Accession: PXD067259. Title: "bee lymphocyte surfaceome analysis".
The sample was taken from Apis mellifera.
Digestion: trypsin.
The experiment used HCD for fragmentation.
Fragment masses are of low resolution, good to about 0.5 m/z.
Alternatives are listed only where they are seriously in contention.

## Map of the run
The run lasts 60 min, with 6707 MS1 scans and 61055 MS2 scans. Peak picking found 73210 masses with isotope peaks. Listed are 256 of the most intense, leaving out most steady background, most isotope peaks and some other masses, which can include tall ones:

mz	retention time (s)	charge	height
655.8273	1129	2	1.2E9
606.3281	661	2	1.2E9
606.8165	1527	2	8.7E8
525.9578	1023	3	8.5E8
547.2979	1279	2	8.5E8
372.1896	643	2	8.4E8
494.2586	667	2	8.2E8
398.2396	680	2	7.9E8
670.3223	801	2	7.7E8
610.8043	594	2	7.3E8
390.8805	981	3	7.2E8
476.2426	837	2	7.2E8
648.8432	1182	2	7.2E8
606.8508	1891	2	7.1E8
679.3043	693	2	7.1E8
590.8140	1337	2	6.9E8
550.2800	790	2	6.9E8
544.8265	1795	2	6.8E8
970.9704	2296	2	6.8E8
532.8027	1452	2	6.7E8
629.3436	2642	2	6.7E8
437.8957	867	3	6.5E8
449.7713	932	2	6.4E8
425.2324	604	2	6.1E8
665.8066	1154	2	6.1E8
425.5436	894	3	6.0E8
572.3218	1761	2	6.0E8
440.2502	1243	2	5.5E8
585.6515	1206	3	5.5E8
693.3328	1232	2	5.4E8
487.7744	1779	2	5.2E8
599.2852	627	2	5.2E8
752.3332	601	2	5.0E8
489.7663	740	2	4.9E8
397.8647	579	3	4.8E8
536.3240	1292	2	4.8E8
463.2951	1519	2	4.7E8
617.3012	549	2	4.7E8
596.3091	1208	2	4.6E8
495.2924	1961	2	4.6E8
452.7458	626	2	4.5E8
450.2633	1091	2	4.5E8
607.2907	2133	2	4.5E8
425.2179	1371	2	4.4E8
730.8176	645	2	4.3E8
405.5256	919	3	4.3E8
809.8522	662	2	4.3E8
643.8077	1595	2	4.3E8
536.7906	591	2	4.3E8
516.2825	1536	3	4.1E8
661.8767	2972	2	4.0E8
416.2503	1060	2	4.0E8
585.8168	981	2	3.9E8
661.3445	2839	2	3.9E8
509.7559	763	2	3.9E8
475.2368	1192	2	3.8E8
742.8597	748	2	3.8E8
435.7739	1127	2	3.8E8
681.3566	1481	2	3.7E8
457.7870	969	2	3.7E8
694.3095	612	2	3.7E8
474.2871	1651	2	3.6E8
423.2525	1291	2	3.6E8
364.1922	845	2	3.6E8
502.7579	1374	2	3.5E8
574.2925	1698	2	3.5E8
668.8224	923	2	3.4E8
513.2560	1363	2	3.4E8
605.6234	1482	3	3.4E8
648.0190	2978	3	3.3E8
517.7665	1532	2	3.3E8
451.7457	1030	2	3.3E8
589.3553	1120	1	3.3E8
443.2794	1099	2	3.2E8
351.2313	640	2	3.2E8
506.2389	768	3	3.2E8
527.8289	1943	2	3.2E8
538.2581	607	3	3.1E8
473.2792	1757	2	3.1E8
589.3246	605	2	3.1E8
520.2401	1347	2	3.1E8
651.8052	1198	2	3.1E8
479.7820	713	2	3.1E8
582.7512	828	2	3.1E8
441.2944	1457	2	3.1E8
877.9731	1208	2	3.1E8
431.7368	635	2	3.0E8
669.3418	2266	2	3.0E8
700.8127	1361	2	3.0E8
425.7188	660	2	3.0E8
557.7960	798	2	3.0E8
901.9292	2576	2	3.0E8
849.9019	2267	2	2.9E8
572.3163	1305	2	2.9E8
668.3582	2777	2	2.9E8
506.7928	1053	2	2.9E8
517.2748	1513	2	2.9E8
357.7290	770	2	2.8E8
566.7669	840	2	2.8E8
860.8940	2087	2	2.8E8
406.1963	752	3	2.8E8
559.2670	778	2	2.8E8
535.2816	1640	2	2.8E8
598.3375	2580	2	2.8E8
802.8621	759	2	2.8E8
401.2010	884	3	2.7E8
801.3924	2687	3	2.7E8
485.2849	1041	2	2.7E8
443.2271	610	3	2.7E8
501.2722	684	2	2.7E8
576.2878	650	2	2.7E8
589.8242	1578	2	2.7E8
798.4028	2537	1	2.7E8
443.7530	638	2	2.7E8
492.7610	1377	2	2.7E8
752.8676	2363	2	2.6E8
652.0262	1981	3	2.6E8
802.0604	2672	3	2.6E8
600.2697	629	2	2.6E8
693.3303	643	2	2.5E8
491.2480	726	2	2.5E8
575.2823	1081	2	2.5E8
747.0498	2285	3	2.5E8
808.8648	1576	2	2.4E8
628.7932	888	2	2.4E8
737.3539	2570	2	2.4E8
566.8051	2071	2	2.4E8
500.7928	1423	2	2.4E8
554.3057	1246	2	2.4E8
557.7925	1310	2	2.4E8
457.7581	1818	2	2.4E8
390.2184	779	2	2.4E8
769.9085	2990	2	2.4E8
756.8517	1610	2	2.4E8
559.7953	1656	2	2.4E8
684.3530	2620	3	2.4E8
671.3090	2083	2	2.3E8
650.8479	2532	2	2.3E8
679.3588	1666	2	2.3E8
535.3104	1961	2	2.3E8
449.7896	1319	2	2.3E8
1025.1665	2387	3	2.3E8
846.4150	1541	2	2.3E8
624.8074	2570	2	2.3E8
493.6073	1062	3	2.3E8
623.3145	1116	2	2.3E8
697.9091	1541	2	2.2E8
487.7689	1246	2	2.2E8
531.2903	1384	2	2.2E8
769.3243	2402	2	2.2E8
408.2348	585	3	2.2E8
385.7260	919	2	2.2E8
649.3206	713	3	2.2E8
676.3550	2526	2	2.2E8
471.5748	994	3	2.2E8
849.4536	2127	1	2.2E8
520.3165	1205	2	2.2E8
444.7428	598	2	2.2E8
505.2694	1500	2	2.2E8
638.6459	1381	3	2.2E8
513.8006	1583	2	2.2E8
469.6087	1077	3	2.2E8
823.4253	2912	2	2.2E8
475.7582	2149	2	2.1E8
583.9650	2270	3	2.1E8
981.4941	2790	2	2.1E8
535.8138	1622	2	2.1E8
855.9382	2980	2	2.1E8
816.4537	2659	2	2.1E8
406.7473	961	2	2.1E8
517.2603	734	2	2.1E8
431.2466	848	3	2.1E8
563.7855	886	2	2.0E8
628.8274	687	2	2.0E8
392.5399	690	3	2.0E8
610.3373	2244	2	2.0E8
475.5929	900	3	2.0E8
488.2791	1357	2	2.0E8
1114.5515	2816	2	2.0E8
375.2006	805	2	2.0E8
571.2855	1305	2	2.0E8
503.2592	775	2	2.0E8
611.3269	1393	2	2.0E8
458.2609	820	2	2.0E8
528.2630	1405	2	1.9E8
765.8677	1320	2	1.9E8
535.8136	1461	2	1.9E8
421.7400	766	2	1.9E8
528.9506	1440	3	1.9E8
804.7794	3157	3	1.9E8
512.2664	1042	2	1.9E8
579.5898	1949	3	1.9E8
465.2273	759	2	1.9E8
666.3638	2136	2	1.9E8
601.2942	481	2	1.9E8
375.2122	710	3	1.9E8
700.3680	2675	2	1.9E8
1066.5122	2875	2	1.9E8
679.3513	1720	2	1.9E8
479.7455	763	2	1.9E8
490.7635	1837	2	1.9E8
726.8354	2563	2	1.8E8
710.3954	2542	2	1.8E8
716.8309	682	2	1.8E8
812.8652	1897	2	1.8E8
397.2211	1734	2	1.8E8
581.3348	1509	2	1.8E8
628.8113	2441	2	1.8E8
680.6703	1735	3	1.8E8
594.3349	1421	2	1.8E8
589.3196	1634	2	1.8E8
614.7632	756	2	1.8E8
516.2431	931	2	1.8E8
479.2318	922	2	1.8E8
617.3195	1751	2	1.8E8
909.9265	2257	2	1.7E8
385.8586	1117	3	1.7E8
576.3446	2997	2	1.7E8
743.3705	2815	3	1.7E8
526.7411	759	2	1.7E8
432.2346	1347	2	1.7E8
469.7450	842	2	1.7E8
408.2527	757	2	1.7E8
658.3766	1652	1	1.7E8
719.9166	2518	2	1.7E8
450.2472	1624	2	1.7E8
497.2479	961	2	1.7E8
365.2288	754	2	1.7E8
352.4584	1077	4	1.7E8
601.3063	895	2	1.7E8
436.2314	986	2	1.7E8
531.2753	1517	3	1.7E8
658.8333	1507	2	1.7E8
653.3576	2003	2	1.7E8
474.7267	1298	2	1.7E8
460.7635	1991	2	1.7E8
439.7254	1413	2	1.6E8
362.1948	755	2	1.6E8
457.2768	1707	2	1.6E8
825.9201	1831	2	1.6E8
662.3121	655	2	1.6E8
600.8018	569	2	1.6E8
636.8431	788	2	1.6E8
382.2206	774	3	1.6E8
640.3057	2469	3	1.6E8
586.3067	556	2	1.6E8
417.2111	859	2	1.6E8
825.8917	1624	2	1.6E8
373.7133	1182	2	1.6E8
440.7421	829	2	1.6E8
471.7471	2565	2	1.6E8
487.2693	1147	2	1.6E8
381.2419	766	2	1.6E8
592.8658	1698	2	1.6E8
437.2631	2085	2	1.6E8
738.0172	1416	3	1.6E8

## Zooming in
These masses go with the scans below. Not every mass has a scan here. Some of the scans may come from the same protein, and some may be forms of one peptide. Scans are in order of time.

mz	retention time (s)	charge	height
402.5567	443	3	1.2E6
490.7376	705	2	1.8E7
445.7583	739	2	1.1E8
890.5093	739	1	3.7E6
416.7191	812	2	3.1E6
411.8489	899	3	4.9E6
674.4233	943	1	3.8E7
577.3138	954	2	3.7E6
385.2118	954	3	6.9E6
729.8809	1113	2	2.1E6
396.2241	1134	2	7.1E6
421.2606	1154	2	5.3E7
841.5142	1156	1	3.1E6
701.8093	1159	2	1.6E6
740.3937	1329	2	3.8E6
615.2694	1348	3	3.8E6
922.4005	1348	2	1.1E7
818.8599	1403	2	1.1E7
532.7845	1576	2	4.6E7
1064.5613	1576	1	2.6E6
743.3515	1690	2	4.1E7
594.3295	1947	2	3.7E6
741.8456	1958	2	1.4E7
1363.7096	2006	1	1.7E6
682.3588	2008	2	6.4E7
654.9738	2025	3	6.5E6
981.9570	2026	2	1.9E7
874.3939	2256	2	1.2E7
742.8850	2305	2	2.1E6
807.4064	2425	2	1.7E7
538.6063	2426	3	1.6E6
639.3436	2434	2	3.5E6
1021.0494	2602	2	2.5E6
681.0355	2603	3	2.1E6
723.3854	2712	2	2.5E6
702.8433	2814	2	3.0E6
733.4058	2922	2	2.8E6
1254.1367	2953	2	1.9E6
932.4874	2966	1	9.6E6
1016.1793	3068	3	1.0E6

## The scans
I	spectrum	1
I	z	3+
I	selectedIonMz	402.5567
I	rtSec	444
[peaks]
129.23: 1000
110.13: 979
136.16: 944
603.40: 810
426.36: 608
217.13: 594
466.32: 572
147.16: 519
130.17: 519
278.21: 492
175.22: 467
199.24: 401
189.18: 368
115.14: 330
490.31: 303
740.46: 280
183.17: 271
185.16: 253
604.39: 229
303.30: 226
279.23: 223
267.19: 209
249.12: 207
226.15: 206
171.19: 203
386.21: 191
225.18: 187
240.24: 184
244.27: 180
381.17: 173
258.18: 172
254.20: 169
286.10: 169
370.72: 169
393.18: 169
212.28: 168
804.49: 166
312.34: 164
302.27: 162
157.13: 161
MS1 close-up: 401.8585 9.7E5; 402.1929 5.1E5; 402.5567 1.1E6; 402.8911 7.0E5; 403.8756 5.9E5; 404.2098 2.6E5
Peak identities: 129.23 b(2)++ or y(1)-H2O+, 147.16 y(1)+, 240.24 b(2)-NH3+, 278.21 y(2)+, 393.18 y(3)+
Suggested sequence: KKPLTGSTDMK - 0.99

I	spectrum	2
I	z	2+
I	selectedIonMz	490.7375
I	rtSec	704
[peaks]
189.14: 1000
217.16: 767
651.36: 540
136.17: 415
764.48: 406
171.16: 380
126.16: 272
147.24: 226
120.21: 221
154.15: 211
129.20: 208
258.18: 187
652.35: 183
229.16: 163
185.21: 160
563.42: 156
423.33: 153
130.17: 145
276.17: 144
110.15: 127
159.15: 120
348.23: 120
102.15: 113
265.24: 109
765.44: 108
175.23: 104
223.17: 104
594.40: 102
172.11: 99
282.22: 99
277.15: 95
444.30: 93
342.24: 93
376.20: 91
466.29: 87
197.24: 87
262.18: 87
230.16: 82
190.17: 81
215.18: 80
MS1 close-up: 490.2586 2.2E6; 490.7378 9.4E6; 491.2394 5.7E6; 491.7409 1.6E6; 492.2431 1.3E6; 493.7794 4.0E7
Peak identities: 120.21 imm(F), 129.20 y(1)-H2O+, 147.24 y(1)+, 189.14 a(2)+, 217.16 b(2)+, 258.18 y(2)-H2O+, 276.17 y(2)+, 423.33 y(3)+, 444.30 b(5)+, 594.40 y(5)+, 651.36 y(6)+, 652.35 y(6)+ iso1, 764.48 y(7)+, 765.44 y(7)+ iso1
Suggested sequence: SELGGNFEK - 0.99

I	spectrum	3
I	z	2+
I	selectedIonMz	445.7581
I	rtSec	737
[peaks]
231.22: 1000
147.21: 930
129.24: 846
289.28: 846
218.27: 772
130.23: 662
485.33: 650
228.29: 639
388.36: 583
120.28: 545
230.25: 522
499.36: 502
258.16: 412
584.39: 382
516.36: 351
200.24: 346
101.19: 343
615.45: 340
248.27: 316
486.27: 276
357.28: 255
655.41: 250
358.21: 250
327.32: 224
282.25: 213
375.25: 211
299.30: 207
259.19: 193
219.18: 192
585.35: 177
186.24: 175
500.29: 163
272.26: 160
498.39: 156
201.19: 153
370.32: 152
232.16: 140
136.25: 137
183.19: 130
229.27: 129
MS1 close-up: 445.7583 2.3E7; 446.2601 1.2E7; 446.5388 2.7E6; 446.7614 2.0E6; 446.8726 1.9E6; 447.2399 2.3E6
Peak identities: 101.19 a(1)+, 120.28 imm(F), 129.24 y(1)-H2O+, 147.21 y(1)+, 200.24 y(2)-H2O+, 218.27 y(2)+, 248.27 a(2)+, 258.16 b(2)-H2O+, 272.26 y(3)-NH3+, 289.28 y(3)+, 357.28 b(3)-H2O+, 370.32 y(4)-H2O+, 375.25 b(3)+, 388.36 y(4)+, 485.33 b(4)-H2O+, 498.39 y(5)-H2O+, 516.36 y(5)+, 584.39 b(5)-H2O+, 615.45 y(6)+, 655.41 b(6)-H2O+
Suggested sequence: QFVQVAAK - 0.99

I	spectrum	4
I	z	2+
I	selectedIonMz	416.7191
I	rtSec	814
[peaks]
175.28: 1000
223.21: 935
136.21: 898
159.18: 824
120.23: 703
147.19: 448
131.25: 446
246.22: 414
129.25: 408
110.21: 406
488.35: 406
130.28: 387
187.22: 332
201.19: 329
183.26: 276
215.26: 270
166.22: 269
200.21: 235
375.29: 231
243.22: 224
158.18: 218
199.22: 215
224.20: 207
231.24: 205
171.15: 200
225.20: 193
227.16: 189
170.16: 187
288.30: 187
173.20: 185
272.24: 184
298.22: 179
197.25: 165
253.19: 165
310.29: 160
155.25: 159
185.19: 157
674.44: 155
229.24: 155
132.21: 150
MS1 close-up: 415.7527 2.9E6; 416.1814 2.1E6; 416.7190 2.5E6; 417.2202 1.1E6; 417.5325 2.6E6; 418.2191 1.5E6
Peak identities: 131.25 a(2)+, 158.18 y(1)-NH3+, 175.28 y(1)+, 229.24 y(2)-NH3+, 246.22 y(2)+, 375.29 y(3)+, 488.35 y(4)+, 674.44 y(5)+
Suggested sequence: SAWIEAR - 0.85; else other - 0.15

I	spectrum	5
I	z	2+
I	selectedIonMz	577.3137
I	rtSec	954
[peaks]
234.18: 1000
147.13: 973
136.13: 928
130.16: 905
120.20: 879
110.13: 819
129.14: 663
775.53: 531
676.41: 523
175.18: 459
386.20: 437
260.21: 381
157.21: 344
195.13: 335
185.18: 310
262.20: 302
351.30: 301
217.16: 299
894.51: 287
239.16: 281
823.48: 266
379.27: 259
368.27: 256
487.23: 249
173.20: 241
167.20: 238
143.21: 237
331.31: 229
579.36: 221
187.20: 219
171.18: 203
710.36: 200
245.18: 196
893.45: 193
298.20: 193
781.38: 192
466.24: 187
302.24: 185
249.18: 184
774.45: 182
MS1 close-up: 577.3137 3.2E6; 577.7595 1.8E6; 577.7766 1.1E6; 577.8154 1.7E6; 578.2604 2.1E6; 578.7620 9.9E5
Peak identities: 110.13 imm(H), 129.14 y(1)-H2O+, 130.16 y(1)-NH3+, 147.13 y(1)+, 157.21 a(2)+, 167.20 b(2)-H2O+, 185.18 b(2)+, 260.21 y(2)+, 331.31 y(3)+, 351.30 a(4)+, 379.27 b(4)+, 466.24 b(5)+, 579.36 b(6)+, 775.53 y(7)+, 823.48 b(8)+, 894.51 b(9)+
Suggested sequence: LAGHSLEDAIK - 0.99

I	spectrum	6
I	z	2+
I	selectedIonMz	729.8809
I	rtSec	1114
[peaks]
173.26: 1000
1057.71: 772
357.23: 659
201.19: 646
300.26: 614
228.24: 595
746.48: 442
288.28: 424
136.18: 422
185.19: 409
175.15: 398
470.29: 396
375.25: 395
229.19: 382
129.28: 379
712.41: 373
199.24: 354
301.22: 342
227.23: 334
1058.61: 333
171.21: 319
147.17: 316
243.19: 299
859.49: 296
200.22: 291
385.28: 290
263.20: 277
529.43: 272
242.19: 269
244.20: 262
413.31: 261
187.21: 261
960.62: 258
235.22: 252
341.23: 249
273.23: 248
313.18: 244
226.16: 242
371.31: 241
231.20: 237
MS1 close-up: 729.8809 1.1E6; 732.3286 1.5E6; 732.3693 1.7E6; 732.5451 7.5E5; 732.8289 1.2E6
Peak identities: 173.26 a(2)+, 175.15 y(1)+, 201.19 b(2)+, 288.28 y(2)+ or b(3)+, 385.28 b(4)-NH3+ or y(3)-NH3+, 529.43 y(9)++, 746.48 y(6)+, 859.49 y(7)+, 960.62 y(8)+, 1057.71 y(9)+, 1058.61 y(9)+ iso1
Suggested sequence: SISNPTLQESNIR - 0.99

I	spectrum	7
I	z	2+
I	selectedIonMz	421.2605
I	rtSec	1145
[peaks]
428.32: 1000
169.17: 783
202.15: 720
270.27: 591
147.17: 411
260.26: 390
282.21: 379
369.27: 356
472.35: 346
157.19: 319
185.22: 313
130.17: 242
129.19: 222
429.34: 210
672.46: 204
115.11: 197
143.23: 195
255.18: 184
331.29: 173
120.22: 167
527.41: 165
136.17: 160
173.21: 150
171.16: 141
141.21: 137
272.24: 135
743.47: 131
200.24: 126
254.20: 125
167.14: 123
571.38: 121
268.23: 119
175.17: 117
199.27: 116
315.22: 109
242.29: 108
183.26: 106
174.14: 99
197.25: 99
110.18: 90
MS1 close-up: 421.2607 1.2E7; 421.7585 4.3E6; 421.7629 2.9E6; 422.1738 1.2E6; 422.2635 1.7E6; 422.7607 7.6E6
Peak identities: 129.19 y(1)-H2O+, 130.17 y(1)-NH3+, 147.17 y(1)+, 202.15 b(2)+, 242.29 y(2)-H2O+, 260.26 y(2)+, 315.22 b(3)+, 331.29 y(3)+, 428.32 y(4)+, 429.34 y(4)+ iso1, 527.41 y(5)+
Suggested sequence: SNLVPAIK - 0.99

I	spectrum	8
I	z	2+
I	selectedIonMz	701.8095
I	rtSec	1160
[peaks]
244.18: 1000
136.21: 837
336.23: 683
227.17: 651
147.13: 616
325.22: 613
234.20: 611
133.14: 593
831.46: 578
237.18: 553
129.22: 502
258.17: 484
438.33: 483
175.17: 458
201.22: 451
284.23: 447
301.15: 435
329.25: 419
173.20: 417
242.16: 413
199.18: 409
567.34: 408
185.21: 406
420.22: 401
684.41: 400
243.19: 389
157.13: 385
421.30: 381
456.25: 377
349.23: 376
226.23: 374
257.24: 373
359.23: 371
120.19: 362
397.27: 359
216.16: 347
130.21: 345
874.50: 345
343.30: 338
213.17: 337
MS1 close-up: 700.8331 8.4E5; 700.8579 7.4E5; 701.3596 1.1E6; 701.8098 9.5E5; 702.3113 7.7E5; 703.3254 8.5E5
Peak identities: 120.19 imm(F), 136.21 imm(Y), 147.13 y(1)+, 216.16 a(2)+, 234.20 y(2)+, 244.18 b(2)+, 349.23 y(3)+, 359.23 b(3)+, 420.22 y(4)+, 567.34 y(5)+, 831.46 y(7)+
Suggested sequence: DQDNVYTFADSK - 0.99

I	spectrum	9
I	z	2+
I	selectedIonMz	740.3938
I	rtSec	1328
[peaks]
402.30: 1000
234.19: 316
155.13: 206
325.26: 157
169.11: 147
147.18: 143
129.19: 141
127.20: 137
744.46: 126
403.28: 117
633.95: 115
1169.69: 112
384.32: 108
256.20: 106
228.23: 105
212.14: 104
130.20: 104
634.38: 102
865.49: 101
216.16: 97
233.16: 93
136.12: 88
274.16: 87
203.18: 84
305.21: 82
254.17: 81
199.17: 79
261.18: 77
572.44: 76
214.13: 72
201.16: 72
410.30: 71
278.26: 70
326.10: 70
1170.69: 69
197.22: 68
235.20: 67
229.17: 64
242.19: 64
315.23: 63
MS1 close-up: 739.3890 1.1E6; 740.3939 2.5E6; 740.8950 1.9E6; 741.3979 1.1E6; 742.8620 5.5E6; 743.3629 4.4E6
Peak identities: 129.19 a(2)+ or y(1)-H2O+, 147.18 y(1)+, 197.22 b(3)-NH3+, 214.13 b(3)+, 216.16 y(2)-H2O+, 234.19 y(2)+, 305.21 y(3)+, 384.32 y(4)-H2O+, 402.30 y(4)+, 403.28 y(4)+ iso1, 572.44 y(6)+, 633.95 y(13)++, 744.46 y(8)+, 1169.69 y(12)+, 1170.69 y(12)+ iso1
Suggested sequence: VGGPPTNLGDAVPASK - 0.99

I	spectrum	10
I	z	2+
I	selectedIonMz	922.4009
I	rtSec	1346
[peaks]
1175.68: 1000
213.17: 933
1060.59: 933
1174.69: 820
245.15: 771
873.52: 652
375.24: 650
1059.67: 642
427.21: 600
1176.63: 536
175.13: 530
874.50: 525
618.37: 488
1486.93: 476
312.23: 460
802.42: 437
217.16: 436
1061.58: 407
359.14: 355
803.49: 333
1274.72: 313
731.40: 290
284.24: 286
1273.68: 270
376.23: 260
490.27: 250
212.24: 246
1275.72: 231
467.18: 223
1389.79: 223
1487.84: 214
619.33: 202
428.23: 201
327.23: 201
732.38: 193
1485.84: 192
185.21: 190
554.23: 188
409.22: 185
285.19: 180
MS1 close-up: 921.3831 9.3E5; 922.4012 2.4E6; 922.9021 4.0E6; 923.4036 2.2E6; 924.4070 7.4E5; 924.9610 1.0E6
Peak identities: 175.13 y(1)+, 217.16 a(2)+, 245.15 b(2)+, 359.14 b(3)+, 375.24 y(3)+, 490.27 y(4)+, 554.23 b(5)-NH3+, 618.37 y(5)+, 619.33 y(5)+ iso1, 731.40 y(6)+, 802.42 y(7)+, 873.52 y(8)+, 1059.67 y(10)+, 1174.69 y(11)+, 1273.68 y(12)+, 1485.84 y(14)+
Suggested sequence: DENPDVDGEAAIQDAER - 0.99

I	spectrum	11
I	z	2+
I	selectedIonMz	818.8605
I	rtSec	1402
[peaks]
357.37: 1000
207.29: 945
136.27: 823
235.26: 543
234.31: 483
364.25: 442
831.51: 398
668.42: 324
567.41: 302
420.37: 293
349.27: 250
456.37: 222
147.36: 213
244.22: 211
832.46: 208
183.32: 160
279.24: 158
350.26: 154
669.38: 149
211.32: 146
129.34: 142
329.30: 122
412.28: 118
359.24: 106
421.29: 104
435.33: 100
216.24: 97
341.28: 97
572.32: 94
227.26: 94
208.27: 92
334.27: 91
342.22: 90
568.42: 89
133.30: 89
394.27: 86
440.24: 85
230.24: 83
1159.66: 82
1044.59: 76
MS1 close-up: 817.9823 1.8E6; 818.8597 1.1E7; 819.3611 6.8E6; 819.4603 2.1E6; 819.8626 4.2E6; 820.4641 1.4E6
Compared with scan 8, the neutral mass is about 234.10 Da heavier. Shared peaks include scan 8's y(1)+, y(2)+, y(3)+, y(4)+, y(5)+ and y(7)+.
Peak identities: 136.27 imm(Y), 147.36 y(1)+, 207.29 a(2)+, 216.24 y(2)-H2O+, 234.31 y(2)+, 235.26 b(2)+, 349.27 y(3)+, 350.26 b(3)+, 420.37 y(4)+, 421.29 y(4)+ iso1, 567.41 y(5)+, 568.42 y(5)+ iso1, 668.42 y(6)+, 669.38 y(6)+ iso1, 831.51 y(7)+, 832.46 y(7)+ iso1, 1044.59 y(9)+, 1159.66 y(10)+
Suggested sequence: AYDQDNVYTFADSK - 0.99

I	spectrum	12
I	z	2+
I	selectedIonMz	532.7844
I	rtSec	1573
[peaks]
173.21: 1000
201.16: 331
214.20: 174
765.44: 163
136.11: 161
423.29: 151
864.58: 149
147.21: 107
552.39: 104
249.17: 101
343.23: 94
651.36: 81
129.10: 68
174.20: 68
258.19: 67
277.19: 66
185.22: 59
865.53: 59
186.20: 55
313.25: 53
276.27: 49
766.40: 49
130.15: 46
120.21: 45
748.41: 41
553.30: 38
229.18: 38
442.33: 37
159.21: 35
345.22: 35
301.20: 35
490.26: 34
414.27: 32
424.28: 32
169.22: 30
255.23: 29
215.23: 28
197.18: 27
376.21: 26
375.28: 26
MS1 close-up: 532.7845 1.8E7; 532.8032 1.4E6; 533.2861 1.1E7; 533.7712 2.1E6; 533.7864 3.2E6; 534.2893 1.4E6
Peak identities: 120.21 imm(F), 129.10 y(1)-H2O+, 147.21 y(1)+, 173.21 a(2)+, 201.16 b(2)+, 258.19 y(2)-H2O+, 276.27 y(2)+, 414.27 b(4)+, 423.29 y(3)+, 424.28 y(3)+ iso1, 552.39 y(4)+, 553.30 y(4)+ iso1, 651.36 y(5)+, 748.41 y(6)-NH3+, 765.44 y(6)+, 766.40 y(6)+ iso1, 864.58 y(7)+, 865.53 y(7)+ iso1
Suggested sequence: SLVNVEFEK - 0.99

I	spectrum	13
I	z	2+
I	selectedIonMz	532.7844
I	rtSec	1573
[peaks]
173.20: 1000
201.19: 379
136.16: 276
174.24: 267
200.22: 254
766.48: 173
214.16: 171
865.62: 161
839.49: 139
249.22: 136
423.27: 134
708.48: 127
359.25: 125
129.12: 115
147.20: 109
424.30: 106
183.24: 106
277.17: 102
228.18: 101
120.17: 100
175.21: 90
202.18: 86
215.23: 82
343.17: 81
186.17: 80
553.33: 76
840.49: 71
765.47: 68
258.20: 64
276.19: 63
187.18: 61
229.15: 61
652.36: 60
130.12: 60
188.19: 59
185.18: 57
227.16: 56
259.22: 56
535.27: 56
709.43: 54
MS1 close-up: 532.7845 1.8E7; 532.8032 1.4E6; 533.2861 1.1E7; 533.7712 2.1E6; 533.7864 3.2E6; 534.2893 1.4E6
The same precursor as scan 12 and at about the same time. Shared peaks include that scan's b(2)+, y(1)+, y(2)+, y(3)+ and y(6)+.
Peak identities: 120.17 imm(F), 129.12 y(1)-H2O+, 147.20 y(1)+, 173.20 a(2)+, 183.24 b(2)-H2O+, 201.19 b(2)+, 258.20 y(2)-H2O+, 276.19 y(2)+, 423.27 y(3)+, 535.27 y(4)-NH3+, 765.47 y(6)+
Suggested sequence: SLVNVEFEK - 0.99

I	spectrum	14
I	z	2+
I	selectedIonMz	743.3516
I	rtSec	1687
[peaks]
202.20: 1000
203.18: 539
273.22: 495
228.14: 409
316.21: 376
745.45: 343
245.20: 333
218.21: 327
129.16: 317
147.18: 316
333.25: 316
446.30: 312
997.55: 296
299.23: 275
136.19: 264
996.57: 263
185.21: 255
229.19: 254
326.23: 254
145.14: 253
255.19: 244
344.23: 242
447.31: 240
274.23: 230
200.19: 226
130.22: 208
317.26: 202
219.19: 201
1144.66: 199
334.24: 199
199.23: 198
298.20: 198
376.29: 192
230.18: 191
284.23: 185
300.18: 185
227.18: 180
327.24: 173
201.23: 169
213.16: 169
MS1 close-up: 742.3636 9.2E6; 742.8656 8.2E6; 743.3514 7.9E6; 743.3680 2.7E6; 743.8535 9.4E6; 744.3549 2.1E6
Peak identities: 129.16 y(1)-H2O+, 145.14 b(2)+, 147.18 y(1)+, 200.19 y(2)-H2O+, 202.20 b(3)+, 218.21 y(2)+, 245.20 a(4)+, 255.19 b(4)-H2O+, 273.22 b(4)+, 316.21 a(5)+ or y(3)-NH3+, 326.23 b(5)-H2O+, 333.25 y(3)+, 344.23 b(5)+, 446.30 y(4)+
Suggested sequence: SGGAAFSSNNFLDAK - 0.99

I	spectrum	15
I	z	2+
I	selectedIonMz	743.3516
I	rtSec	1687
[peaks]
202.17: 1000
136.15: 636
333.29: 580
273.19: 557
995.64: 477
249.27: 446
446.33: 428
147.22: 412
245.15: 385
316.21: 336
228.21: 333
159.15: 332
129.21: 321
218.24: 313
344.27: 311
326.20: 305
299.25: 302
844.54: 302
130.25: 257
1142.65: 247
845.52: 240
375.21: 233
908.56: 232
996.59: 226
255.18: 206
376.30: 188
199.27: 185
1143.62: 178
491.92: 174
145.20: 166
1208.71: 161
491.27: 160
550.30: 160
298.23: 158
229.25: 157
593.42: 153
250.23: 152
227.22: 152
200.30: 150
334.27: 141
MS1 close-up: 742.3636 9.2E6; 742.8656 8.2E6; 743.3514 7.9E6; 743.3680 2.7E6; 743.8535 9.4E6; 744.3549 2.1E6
The same precursor as scan 14 and at about the same time. Recurring here: that scan's b(2)+, b(3)+, b(4)+, b(5)+, y(1)+, y(2)+, y(3)+ and y(4)+.
Peak identities: 129.21 y(1)-H2O+, 145.20 b(2)+, 147.22 y(1)+, 202.17 b(3)+, 218.24 y(2)+, 255.18 b(4)-H2O+, 273.19 b(4)+, 316.21 a(5)+ or y(3)-NH3+, 326.20 b(5)-H2O+, 333.29 y(3)+, 344.27 b(5)+, 446.33 y(4)+, 491.27 b(6)+, 593.42 y(5)+, 908.56 y(8)+, 995.64 y(9)+, 996.59 y(9)+ iso1, 1142.65 y(10)+, 1143.62 y(10)+ iso1
Suggested sequence: SGGAAFSSNNFLDAK - 0.99

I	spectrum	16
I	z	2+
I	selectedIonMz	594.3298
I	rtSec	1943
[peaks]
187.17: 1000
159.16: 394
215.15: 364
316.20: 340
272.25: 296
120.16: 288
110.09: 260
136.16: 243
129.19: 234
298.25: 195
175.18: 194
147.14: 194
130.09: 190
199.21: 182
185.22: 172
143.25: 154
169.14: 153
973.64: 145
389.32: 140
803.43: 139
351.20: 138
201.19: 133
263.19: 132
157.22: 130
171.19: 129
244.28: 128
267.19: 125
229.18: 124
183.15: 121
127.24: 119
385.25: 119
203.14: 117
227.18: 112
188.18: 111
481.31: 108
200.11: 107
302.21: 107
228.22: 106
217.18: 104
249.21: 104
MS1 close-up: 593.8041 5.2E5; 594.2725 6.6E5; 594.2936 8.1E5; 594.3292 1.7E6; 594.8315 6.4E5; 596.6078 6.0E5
Peak identities: 129.19 y(1)-H2O+, 147.14 y(1)+, 187.17 a(2)+, 215.15 b(2)+, 244.28 a(3)+, 272.25 b(3)+, 385.25 b(4)+, 389.32 y(3)+, 803.43 y(7)+, 973.64 y(9)+
Suggested sequence: DVGLVDTVIEK - 0.99

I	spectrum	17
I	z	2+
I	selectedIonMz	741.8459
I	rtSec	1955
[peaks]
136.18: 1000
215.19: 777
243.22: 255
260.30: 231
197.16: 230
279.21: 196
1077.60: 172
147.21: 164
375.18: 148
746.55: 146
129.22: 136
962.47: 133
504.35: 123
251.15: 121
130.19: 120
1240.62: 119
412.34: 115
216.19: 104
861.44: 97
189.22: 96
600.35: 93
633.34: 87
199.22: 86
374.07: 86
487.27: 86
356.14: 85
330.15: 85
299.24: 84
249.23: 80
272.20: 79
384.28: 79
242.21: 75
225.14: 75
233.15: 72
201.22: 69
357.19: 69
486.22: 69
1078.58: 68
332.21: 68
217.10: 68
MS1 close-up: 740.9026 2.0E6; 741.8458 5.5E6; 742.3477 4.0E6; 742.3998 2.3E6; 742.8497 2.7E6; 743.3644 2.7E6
Peak identities: 129.22 y(1)-H2O+, 136.18 imm(Y), 147.21 y(1)+, 215.19 a(2)+, 225.14 b(2)-H2O+, 242.21 y(2)-H2O+, 243.22 b(2)+, 260.30 y(2)+, 374.07 y(6)++, 375.18 y(3)+, 486.22 y(4)-H2O+, 487.27 y(4)-NH3+, 504.35 y(4)+, 633.34 y(5)+, 746.55 y(6)+, 861.44 y(7)+, 962.47 y(8)+, 1077.60 y(9)+, 1078.58 y(9)+ iso1, 1240.62 y(10)+
Suggested sequence: ELYDTDLEEDLK - 0.99

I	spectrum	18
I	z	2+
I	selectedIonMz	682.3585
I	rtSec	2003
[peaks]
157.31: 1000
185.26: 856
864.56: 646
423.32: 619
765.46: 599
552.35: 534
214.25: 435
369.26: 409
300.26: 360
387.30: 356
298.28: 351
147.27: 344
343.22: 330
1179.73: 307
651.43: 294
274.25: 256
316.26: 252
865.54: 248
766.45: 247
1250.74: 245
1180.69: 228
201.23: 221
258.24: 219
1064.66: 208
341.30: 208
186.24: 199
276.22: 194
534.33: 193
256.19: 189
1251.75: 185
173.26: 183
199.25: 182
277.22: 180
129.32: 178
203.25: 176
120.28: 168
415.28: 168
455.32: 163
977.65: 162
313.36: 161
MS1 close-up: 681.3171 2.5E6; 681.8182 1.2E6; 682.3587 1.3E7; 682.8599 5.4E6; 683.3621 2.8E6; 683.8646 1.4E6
Against scan 12, the neutral mass is about 299.15 Da heavier. Recurring here: scan 12's y(1)+, y(2)+, y(3)+, y(4)+, y(5)+, y(6)+ and y(7)+.
Peak identities: 120.28 imm(F), 147.27 y(1)+, 157.31 a(2)+, 185.26 b(2)+, 258.24 y(2)-H2O+, 276.22 y(2)+, 300.26 b(3)+, 369.26 b(4)-H2O+, 387.30 b(4)+, 423.32 y(3)+, 534.33 y(4)-H2O+, 552.35 y(4)+, 651.43 y(5)+, 765.46 y(6)+, 766.45 y(6)+ iso1, 864.56 y(7)+, 865.54 y(7)+ iso1, 977.65 y(8)+, 1064.66 y(9)+, 1179.73 y(10)+, 1180.69 y(10)+ iso1, 1250.74 y(11)+, 1251.75 y(11)+ iso1
Suggested sequence: IADSLVNVEFEK - 0.99

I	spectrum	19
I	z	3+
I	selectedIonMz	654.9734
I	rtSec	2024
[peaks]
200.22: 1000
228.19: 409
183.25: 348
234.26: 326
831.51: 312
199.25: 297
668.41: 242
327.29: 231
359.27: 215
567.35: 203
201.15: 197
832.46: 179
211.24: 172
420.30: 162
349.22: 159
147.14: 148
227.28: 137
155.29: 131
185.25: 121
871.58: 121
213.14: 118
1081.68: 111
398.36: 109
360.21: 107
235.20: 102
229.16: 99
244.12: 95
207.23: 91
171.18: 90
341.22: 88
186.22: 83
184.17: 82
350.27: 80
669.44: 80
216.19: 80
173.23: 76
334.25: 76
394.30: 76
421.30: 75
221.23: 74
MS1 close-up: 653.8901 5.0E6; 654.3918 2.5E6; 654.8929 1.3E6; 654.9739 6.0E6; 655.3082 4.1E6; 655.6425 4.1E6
Compared with scan 11, this peptide measures about 326.19 Da heavier. Shared peaks include that scan's y(1)+, y(2)+, y(3)+, y(4)+, y(5)+, y(6)+ and y(7)+.
Peak identities: 147.14 y(1)+, 200.22 a(2)+, 216.19 y(2)-H2O+, 228.19 b(2)+, 234.26 y(2)+, 327.29 b(3)+, 349.22 y(3)+, 398.36 b(4)+, 420.30 y(4)+, 567.35 y(5)+, 668.41 y(6)+, 669.44 y(6)+ iso1, 831.51 y(7)+, 832.46 y(7)+ iso1
Suggested sequence: NIVAYDQDNVYTFADSK - 0.99

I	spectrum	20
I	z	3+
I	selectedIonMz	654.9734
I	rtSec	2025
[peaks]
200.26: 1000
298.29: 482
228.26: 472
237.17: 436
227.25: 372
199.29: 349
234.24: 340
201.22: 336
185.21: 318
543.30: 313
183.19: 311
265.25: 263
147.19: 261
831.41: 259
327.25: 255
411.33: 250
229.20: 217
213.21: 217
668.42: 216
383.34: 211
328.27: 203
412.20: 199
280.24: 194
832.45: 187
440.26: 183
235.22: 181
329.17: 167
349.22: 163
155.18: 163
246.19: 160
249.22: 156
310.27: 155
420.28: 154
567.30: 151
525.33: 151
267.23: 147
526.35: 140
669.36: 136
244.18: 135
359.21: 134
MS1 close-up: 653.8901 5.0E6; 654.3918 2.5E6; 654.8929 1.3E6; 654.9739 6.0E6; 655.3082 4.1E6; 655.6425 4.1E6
Same precursor as scan 19 and at about the same time. The peaks in common include scan 19's b(3)+, y(1)+, y(2)+, y(3)+, y(4)+, y(5)+, y(6)+ and y(7)+.
Peak identities: 147.19 y(1)+, 200.26 a(2)+, 228.26 b(2)+, 234.24 y(2)+, 310.27 b(3)-NH3+, 327.25 b(3)+, 349.22 y(3)+, 420.28 y(4)+, 567.30 y(5)+, 668.42 y(6)+, 831.41 y(7)+
Suggested sequence: NIVAYDQDNVYTFADSK - 0.99

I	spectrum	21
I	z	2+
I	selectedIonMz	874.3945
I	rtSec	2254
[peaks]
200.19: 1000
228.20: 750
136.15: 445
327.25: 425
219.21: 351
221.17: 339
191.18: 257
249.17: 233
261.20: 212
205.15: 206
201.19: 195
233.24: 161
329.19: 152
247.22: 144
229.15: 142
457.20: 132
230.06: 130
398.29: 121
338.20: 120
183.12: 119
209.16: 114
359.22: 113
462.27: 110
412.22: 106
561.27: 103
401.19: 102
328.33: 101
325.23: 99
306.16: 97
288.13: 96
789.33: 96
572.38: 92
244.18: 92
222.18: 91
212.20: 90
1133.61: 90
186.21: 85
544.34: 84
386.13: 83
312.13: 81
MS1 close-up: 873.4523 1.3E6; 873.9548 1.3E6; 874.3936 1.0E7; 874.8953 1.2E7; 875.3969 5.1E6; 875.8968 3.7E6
Against scan 19, this peptide measures about 215.12 Da lighter. Shared peaks include scan 19's b(2)+, b(3)+ and b(4)+. Shifted by that mass: that scan's y(4)+ to 205.15 (y(2)+ here).
Peak identities: 136.15 imm(Y), 200.19 a(2)+, 205.15 y(2)+, 228.20 b(2)+, 327.25 b(3)+, 398.29 b(4)+, 544.34 b(5)-NH3+, 561.27 b(5)+
Suggested sequence: NIVAYDQDNVYTFAD - 0.75; else other - 0.25

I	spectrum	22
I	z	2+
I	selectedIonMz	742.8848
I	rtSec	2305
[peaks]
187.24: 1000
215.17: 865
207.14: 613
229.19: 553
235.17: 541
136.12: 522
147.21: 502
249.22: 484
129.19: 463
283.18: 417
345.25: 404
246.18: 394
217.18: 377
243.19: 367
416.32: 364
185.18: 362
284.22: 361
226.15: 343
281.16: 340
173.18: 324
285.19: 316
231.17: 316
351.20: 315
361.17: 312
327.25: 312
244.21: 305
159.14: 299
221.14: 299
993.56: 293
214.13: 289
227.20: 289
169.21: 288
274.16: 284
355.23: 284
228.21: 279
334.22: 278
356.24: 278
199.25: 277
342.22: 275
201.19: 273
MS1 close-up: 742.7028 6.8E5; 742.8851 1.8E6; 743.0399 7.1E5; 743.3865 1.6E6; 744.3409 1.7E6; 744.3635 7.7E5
Peak identities: 129.19 y(1)-H2O+, 136.12 imm(Y), 147.21 y(1)+, 207.14 a(2)+, 217.18 b(2)-H2O+, 235.17 b(2)+, 246.18 y(2)+, 274.16 b(3)-H2O+, 327.25 y(3)-H2O+, 345.25 y(3)+, 351.20 a(4)+, 361.17 b(4)-H2O+, 416.32 y(4)+, 993.56 y(9)+
Suggested sequence: FSGSLEDGYLAVVK - 0.90

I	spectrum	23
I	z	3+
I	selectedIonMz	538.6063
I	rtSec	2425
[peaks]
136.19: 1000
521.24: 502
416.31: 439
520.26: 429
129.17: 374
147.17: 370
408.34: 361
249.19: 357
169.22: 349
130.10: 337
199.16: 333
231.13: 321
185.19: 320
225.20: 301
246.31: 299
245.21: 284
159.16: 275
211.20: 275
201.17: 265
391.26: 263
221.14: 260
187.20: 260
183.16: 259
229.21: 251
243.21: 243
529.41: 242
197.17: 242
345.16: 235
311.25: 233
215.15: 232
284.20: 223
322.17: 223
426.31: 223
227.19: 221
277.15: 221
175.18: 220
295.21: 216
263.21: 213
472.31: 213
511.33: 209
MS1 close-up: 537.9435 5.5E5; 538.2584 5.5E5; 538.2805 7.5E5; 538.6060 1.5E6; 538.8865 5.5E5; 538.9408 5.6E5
Relative to scan 22, the neutral mass is about 129.04 Da heavier. Recurring here: scan 22's y(1)+, y(2)+, y(3)+ and y(4)+.
Peak identities: 129.17 y(1)-H2O+, 136.19 imm(Y), 147.17 y(1)+, 229.21 y(2)-NH3+, 246.31 y(2)+, 249.19 a(2)+, 277.15 b(2)+, 345.16 y(3)+, 416.31 y(4)+, 529.41 y(5)+
Suggested sequence: EFSGSLEDGYLAVVK - 0.90

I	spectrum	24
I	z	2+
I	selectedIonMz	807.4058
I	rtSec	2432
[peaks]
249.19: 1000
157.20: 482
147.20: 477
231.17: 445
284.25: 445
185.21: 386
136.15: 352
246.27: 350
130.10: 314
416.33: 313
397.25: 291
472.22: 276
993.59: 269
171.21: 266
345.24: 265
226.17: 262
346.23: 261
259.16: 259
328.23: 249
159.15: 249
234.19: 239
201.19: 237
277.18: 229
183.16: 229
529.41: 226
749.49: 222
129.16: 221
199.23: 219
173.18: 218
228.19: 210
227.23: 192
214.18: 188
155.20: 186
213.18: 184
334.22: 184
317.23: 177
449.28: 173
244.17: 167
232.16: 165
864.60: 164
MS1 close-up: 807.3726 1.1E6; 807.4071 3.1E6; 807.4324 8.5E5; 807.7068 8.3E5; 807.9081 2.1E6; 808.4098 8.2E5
Same neutral mass as scan 23, at another charge and at about the same time. Shared peaks include scan 23's b(2)+, y(1)+, y(2)+, y(3)+, y(4)+ and y(5)+.
Peak identities: 129.16 y(1)-H2O+, 130.10 y(1)-NH3+, 136.15 imm(Y), 147.20 y(1)+, 228.19 y(2)-H2O+, 246.27 y(2)+, 249.19 a(2)+, 259.16 b(2)-H2O+, 277.18 b(2)+, 328.23 y(3)-NH3+, 345.24 y(3)+, 416.33 y(4)+, 529.41 y(5)+, 749.49 y(7)+, 864.60 y(8)+, 993.59 y(9)+
Suggested sequence: EFSGSLEDGYLAVVK - 0.99

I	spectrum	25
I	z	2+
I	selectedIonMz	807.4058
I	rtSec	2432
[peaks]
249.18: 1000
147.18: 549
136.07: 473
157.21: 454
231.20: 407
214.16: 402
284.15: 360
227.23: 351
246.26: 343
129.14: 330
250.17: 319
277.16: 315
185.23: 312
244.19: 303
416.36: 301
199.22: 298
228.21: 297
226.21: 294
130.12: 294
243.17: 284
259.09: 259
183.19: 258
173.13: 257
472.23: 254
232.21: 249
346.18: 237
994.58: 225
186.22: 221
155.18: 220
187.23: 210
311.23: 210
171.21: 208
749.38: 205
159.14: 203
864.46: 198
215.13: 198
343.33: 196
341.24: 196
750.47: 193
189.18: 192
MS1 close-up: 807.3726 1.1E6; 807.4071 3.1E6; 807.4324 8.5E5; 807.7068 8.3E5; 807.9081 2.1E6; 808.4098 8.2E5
Same precursor as scan 24 and at about the same time. Shared peaks include that scan's b(2)+, y(1)+, y(2)+, y(4)+, y(7)+ and y(8)+.
Peak identities: 129.14 y(1)-H2O+, 136.07 imm(Y), 147.18 y(1)+, 246.26 y(2)+, 249.18 a(2)+, 259.09 b(2)-H2O+, 277.16 b(2)+, 346.18 b(3)-H2O+, 416.36 y(4)+, 749.38 y(7)+, 864.46 y(8)+
Suggested sequence: EFSGSLEDGYLAVVK - 0.90

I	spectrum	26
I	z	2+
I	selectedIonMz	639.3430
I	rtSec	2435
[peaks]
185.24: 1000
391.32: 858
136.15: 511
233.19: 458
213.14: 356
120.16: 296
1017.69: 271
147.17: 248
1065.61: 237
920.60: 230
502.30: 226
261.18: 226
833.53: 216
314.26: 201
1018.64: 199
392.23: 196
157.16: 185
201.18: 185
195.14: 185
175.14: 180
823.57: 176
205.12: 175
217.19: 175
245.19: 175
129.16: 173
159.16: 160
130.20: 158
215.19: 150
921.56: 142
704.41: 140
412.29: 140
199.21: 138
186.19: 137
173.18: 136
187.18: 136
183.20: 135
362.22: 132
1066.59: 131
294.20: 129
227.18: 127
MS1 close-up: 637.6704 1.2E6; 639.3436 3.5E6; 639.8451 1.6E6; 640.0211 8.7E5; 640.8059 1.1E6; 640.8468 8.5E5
Peak identities: 120.16 imm(F), 129.16 y(1)-H2O+, 147.17 y(1)+, 185.24 a(2)+, 195.14 b(2)-H2O+, 213.14 b(2)+, 294.20 y(2)+, 314.26 b(3)+, 391.32 y(3)+, 392.23 y(3)+ iso1, 502.30 y(4)-H2O+, 704.41 y(6)+, 833.53 y(7)+, 1065.61 y(9)+, 1066.59 y(9)+ iso1
Suggested sequence: IVTMEALEPFK - 0.99

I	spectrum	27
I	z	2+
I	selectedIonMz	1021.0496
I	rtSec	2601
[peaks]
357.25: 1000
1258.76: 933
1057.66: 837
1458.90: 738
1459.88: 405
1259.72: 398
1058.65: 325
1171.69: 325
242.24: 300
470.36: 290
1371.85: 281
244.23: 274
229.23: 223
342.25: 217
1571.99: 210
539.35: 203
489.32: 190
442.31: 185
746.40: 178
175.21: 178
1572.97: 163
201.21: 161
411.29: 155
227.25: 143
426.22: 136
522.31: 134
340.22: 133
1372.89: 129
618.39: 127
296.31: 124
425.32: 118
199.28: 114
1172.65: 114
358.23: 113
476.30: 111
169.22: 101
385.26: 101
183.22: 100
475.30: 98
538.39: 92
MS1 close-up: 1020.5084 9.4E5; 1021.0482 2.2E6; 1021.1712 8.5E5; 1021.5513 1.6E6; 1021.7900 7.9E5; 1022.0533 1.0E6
Compared with scan 6, the neutral mass is about 582.34 Da heavier. Shared peaks include scan 6's y(1)+, y(6)+ and y(9)+.
Peak identities: 175.21 y(1)+, 242.24 b(2)+, 340.22 b(3)-NH3+, 357.25 b(3)+, 358.23 b(3)+ iso1, 385.26 y(3)-NH3+, 442.31 a(4)+, 470.36 b(4)+, 489.32 y(4)+, 618.39 y(5)+, 746.40 y(6)+, 1057.66 y(9)+, 1058.65 y(9)+ iso1, 1171.69 y(10)+, 1172.65 y(10)+ iso1, 1258.76 y(11)+, 1259.72 y(11)+ iso1, 1371.85 y(12)+, 1372.89 y(12)+ iso1, 1458.90 y(13)+, 1459.88 y(13)+ iso1, 1571.99 y(14)+, 1572.97 y(14)+ iso1
Suggested sequence: LQDLLSISNPTLQESNIR - 0.99

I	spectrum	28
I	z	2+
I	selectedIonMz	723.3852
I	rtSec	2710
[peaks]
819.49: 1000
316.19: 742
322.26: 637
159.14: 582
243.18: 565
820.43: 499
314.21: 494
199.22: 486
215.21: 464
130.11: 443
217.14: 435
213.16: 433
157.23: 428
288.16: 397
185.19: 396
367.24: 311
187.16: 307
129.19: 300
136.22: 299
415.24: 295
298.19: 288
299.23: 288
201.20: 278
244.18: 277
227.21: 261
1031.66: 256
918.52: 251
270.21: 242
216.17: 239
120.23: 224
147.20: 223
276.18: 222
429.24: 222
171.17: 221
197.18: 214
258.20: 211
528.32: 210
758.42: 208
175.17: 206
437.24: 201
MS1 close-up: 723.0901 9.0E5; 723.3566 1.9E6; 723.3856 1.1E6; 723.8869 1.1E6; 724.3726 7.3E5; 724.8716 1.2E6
Peak identities: 120.23 imm(F), 157.23 y(1)-H2O+, 175.17 y(1)+, 217.14 b(2)+, 288.16 a(3)+, 298.19 b(3)-H2O+, 316.19 b(3)+, 322.26 y(2)+, 415.24 b(4)+, 437.24 y(3)+, 528.32 b(5)+, 819.49 y(7)+, 820.43 y(7)+ iso1, 918.52 y(8)+, 1031.66 y(9)+
Suggested sequence: TDVVLVPLGDDFR - 0.99

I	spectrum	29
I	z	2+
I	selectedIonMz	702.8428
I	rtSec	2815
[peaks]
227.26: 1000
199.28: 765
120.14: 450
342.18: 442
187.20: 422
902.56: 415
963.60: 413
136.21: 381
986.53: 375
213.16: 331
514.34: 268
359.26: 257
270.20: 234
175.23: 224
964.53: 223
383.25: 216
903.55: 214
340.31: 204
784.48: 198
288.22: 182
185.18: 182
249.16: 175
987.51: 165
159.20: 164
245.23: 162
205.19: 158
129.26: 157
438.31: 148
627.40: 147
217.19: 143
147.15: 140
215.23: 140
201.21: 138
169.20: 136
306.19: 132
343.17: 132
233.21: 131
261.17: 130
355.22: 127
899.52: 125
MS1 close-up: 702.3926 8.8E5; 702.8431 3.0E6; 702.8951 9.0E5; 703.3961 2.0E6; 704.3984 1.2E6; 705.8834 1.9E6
Peak identities: 136.21 imm(Y), 175.23 y(1)+, 187.20 b(2)-H2O+, 205.19 b(2)+, 270.20 y(2)-H2O+, 288.22 y(2)+ or b(3)-H2O+, 306.19 b(3)+, 359.26 y(3)+, 784.48 y(6)+, 899.52 y(7)+, 986.53 y(8)+, 987.51 y(8)+ iso1
Suggested sequence: FGTLSDYFDAIR - 0.99

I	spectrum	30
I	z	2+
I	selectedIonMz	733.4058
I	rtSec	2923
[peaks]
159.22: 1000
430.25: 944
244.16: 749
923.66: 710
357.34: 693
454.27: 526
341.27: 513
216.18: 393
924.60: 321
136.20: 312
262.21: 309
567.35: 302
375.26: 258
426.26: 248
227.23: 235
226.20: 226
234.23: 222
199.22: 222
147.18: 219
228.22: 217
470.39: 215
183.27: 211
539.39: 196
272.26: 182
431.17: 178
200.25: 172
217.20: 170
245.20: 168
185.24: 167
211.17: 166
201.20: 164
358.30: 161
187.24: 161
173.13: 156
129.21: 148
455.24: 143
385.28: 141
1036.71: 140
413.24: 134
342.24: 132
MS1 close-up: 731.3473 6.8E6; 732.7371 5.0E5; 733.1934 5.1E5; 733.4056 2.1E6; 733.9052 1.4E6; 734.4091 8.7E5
Peak identities: 129.21 y(1)-H2O+, 147.18 y(1)+, 159.22 imm(W), 216.18 a(2)+, 226.20 b(2)-H2O+, 244.16 b(2)+, 357.34 y(3)+, 358.30 y(3)+ iso1, 413.24 b(3)-NH3+, 430.25 b(3)+, 431.17 b(3)+ iso1, 470.39 y(4)+, 923.66 y(8)+, 924.60 y(8)+ iso1, 1036.71 y(9)+
Suggested sequence: NEWIPENILPIK - 0.99

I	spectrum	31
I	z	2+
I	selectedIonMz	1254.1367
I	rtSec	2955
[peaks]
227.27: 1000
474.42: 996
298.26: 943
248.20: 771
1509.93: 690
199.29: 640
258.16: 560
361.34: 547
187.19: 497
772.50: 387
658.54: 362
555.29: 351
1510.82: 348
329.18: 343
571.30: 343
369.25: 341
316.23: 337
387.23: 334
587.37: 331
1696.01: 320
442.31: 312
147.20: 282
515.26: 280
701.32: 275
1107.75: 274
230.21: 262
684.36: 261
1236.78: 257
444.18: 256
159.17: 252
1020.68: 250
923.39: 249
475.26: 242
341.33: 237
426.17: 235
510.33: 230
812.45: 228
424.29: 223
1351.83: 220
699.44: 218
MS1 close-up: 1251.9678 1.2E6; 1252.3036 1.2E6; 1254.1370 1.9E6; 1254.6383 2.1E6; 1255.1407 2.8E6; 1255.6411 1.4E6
Peak identities: 147.20 y(1)+, 159.17 imm(W), 199.29 a(2)+, 227.27 b(2)+, 230.21 y(2)-H2O+, 248.20 y(2)+, 298.26 b(3)+, 341.33 a(4)+, 361.34 y(3)+, 369.25 b(4)+, 426.17 b(5)+, 474.42 y(4)+, 475.26 y(4)+ iso1, 555.29 b(6)+, 587.37 y(5)+, 658.54 y(6)+, 684.36 b(7)+, 772.50 y(7)+, 812.45 b(8)+, 1020.68 y(9)+, 1107.75 y(10)+, 1236.78 y(11)+, 1351.83 y(12)+, 1509.93 y(14)+, 1510.82 y(14)+ iso1, 1696.01 y(15)+
Suggested sequence: LLAAGEEQWGTDESTFNAILITK - 0.99

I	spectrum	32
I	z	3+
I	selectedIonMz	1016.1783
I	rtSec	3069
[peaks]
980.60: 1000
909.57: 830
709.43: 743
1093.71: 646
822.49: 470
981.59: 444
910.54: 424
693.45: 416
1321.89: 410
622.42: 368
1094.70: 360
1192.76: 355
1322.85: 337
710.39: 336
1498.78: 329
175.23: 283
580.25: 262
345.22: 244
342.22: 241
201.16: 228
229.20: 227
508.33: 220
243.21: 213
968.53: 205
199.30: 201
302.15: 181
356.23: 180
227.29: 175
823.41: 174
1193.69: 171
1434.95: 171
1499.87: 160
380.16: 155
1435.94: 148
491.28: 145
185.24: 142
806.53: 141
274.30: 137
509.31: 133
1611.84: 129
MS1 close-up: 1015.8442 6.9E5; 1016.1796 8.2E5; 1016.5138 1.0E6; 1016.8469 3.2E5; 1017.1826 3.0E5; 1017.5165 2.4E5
Peak identities: 175.23 y(1)+, 243.21 b(2)+, 345.22 y(3)+, 380.16 b(3)+, 491.28 b(4)-H2O+ or y(4)-NH3+, 508.33 y(4)+, 580.25 b(5)+, 622.42 y(5)+, 693.45 b(6)+, 709.43 y(6)+, 710.39 y(6)+ iso1, 806.53 b(16)++, 822.49 y(7)+, 823.41 y(7)+ iso1, 909.57 y(8)+, 910.54 y(8)+ iso1, 968.53 b(9)+, 980.60 y(9)+, 981.59 y(9)+ iso1, 1093.71 y(10)+, 1094.70 y(10)+ iso1, 1192.76 y(11)+, 1193.69 y(11)+ iso1, 1321.89 y(12)+, 1322.85 y(12)+ iso1, 1434.95 y(13)+, 1435.94 y(13)+ iso1, 1498.78 b(15)+, 1499.87 b(15)+ iso1, 1611.84 b(16)+
Suggested sequence: ELHEAISGMGTDEGALIEVLASLSNYGIR isolated at M+1 - 0.99

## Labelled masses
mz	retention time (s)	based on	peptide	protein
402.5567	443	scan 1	KKPLTGSTDMK	Apolipophorins (A0A7M7SQ18)
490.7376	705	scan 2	SELGGNFEK	Annexin (A0A7M7TFN0)
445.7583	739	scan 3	QFVQVAAK	Apolipophorins (A0A7M7SQ18)
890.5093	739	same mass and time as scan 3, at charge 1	QFVQVAAK	Apolipophorins (A0A7M7SQ18)
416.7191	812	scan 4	SAWIEAR	Fumarylacetoacetase (A0A7M7SRL6)
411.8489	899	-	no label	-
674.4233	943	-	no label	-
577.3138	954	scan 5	LAGHSLEDAIK	Annexin (A0A7M7TFN0)
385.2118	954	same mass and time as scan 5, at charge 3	LAGHSLEDAIK	Annexin (A0A7M7TFN0)
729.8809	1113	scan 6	SISNPTLQESNIR	Fumarylacetoacetase (A0A7M7SRL6)
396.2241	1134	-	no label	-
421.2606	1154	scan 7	SNLVPAIK	Apolipophorins (A0A7M7SQ18)
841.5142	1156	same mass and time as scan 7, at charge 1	SNLVPAIK	Apolipophorins (A0A7M7SQ18)
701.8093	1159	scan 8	DQDNVYTFADSK	Apolipophorins (A0A7M7SQ18)
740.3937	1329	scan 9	VGGPPTNLGDAVPASK	Fumarylacetoacetase (A0A7M7SRL6)
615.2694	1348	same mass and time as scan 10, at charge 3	DENPDVDGEAAIQDAER	Annexin (A0A7M7TFN0)
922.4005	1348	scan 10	DENPDVDGEAAIQDAER	Annexin (A0A7M7TFN0)
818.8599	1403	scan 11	AYDQDNVYTFADSK	Apolipophorins (A0A7M7SQ18)
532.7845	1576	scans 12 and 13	SLVNVEFEK	Apolipophorins (A0A7M7SQ18)
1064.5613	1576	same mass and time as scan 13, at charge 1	SLVNVEFEK	Apolipophorins (A0A7M7SQ18)
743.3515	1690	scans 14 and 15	SGGAAFSSNNFLDAK	Apolipophorins (A0A7M7SQ18)
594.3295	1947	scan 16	DVGLVDTVIEK	serine--tRNA ligase (A0A7M7R802)
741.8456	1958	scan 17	ELYDTDLEEDLK	Annexin (A0A7M7TFN0)
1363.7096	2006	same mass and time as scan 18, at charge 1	IADSLVNVEFEK	Apolipophorins (A0A7M7SQ18)
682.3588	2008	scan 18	IADSLVNVEFEK	Apolipophorins (A0A7M7SQ18)
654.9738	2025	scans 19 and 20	NIVAYDQDNVYTFADSK	Apolipophorins (A0A7M7SQ18)
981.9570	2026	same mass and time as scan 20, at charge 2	NIVAYDQDNVYTFADSK	Apolipophorins (A0A7M7SQ18)
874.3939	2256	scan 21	NIVAYDQDNVYTFAD (uncertain)	Apolipophorins (A0A7M7SQ18), if the peptide is right
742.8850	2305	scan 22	FSGSLEDGYLAVVK	Annexin (A0A7M7TFN0)
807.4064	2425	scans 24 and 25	EFSGSLEDGYLAVVK	Annexin (A0A7M7TFN0)
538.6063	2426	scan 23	EFSGSLEDGYLAVVK	Annexin (A0A7M7TFN0)
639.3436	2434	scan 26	IVTMEALEPFK	Fumarylacetoacetase (A0A7M7SRL6)
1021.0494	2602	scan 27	LQDLLSISNPTLQESNIR	Fumarylacetoacetase (A0A7M7SRL6)
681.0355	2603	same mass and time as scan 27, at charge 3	LQDLLSISNPTLQESNIR	Fumarylacetoacetase (A0A7M7SRL6)
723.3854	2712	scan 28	TDVVLVPLGDDFR	Alpha-mannosidase (A0A7M7GVQ8)
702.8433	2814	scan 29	FGTLSDYFDAIR	Alpha-mannosidase (A0A7M7GVQ8)
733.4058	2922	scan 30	NEWIPENILPIK	serine--tRNA ligase (A0A7M7R802)
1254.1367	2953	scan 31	LLAAGEEQWGTDESTFNAILITK	Annexin (A0A7M7TFN0)
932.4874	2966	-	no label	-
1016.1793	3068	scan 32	ELHEAISGMGTDEGALIEVLASLSNYGIR isolated at M+1	Annexin (A0A7M7TFN0)

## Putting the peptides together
- Scans 1, 3, 7, 8, 11, 12, 13, 14, 15, 18, 19 and 20: 9 peptides of Apolipophorins (LOC408961, A0A7M7SQ18). These scans cover residues 3263-3298, 3308-3322, 3328-3335 and 3337-3348 of its 3382 residues. Scan 21 may belong here too.
- Scans 2, 5, 10, 17, 22, 23, 24, 25, 31 and 32: 8 peptides of Annexin (LOC409533, A0A7M7TFN0). These scans cover residues 77-85, 101-129, 137-148, 168-207, 222-232 and 234-248 of its 323 residues.
- Scans 4, 6, 9, 26 and 27: 5 peptides of Fumarylacetoacetase (LOC552210, A0A7M7SRL6). These scans cover residues 77-83, 86-103, 206-221 and 264-274 of its 418 residues.
- Scans 16 and 30: 2 peptides of serine--tRNA ligase (413011, A0A7M7R802). These scans cover residues 29-39 and 282-293 of its 496 residues.
- Scans 28 and 29: 2 peptides of Alpha-mannosidase (552382, A0A7M7GVQ8). These scans cover residues 410-422 and 455-466 of its 1136 residues.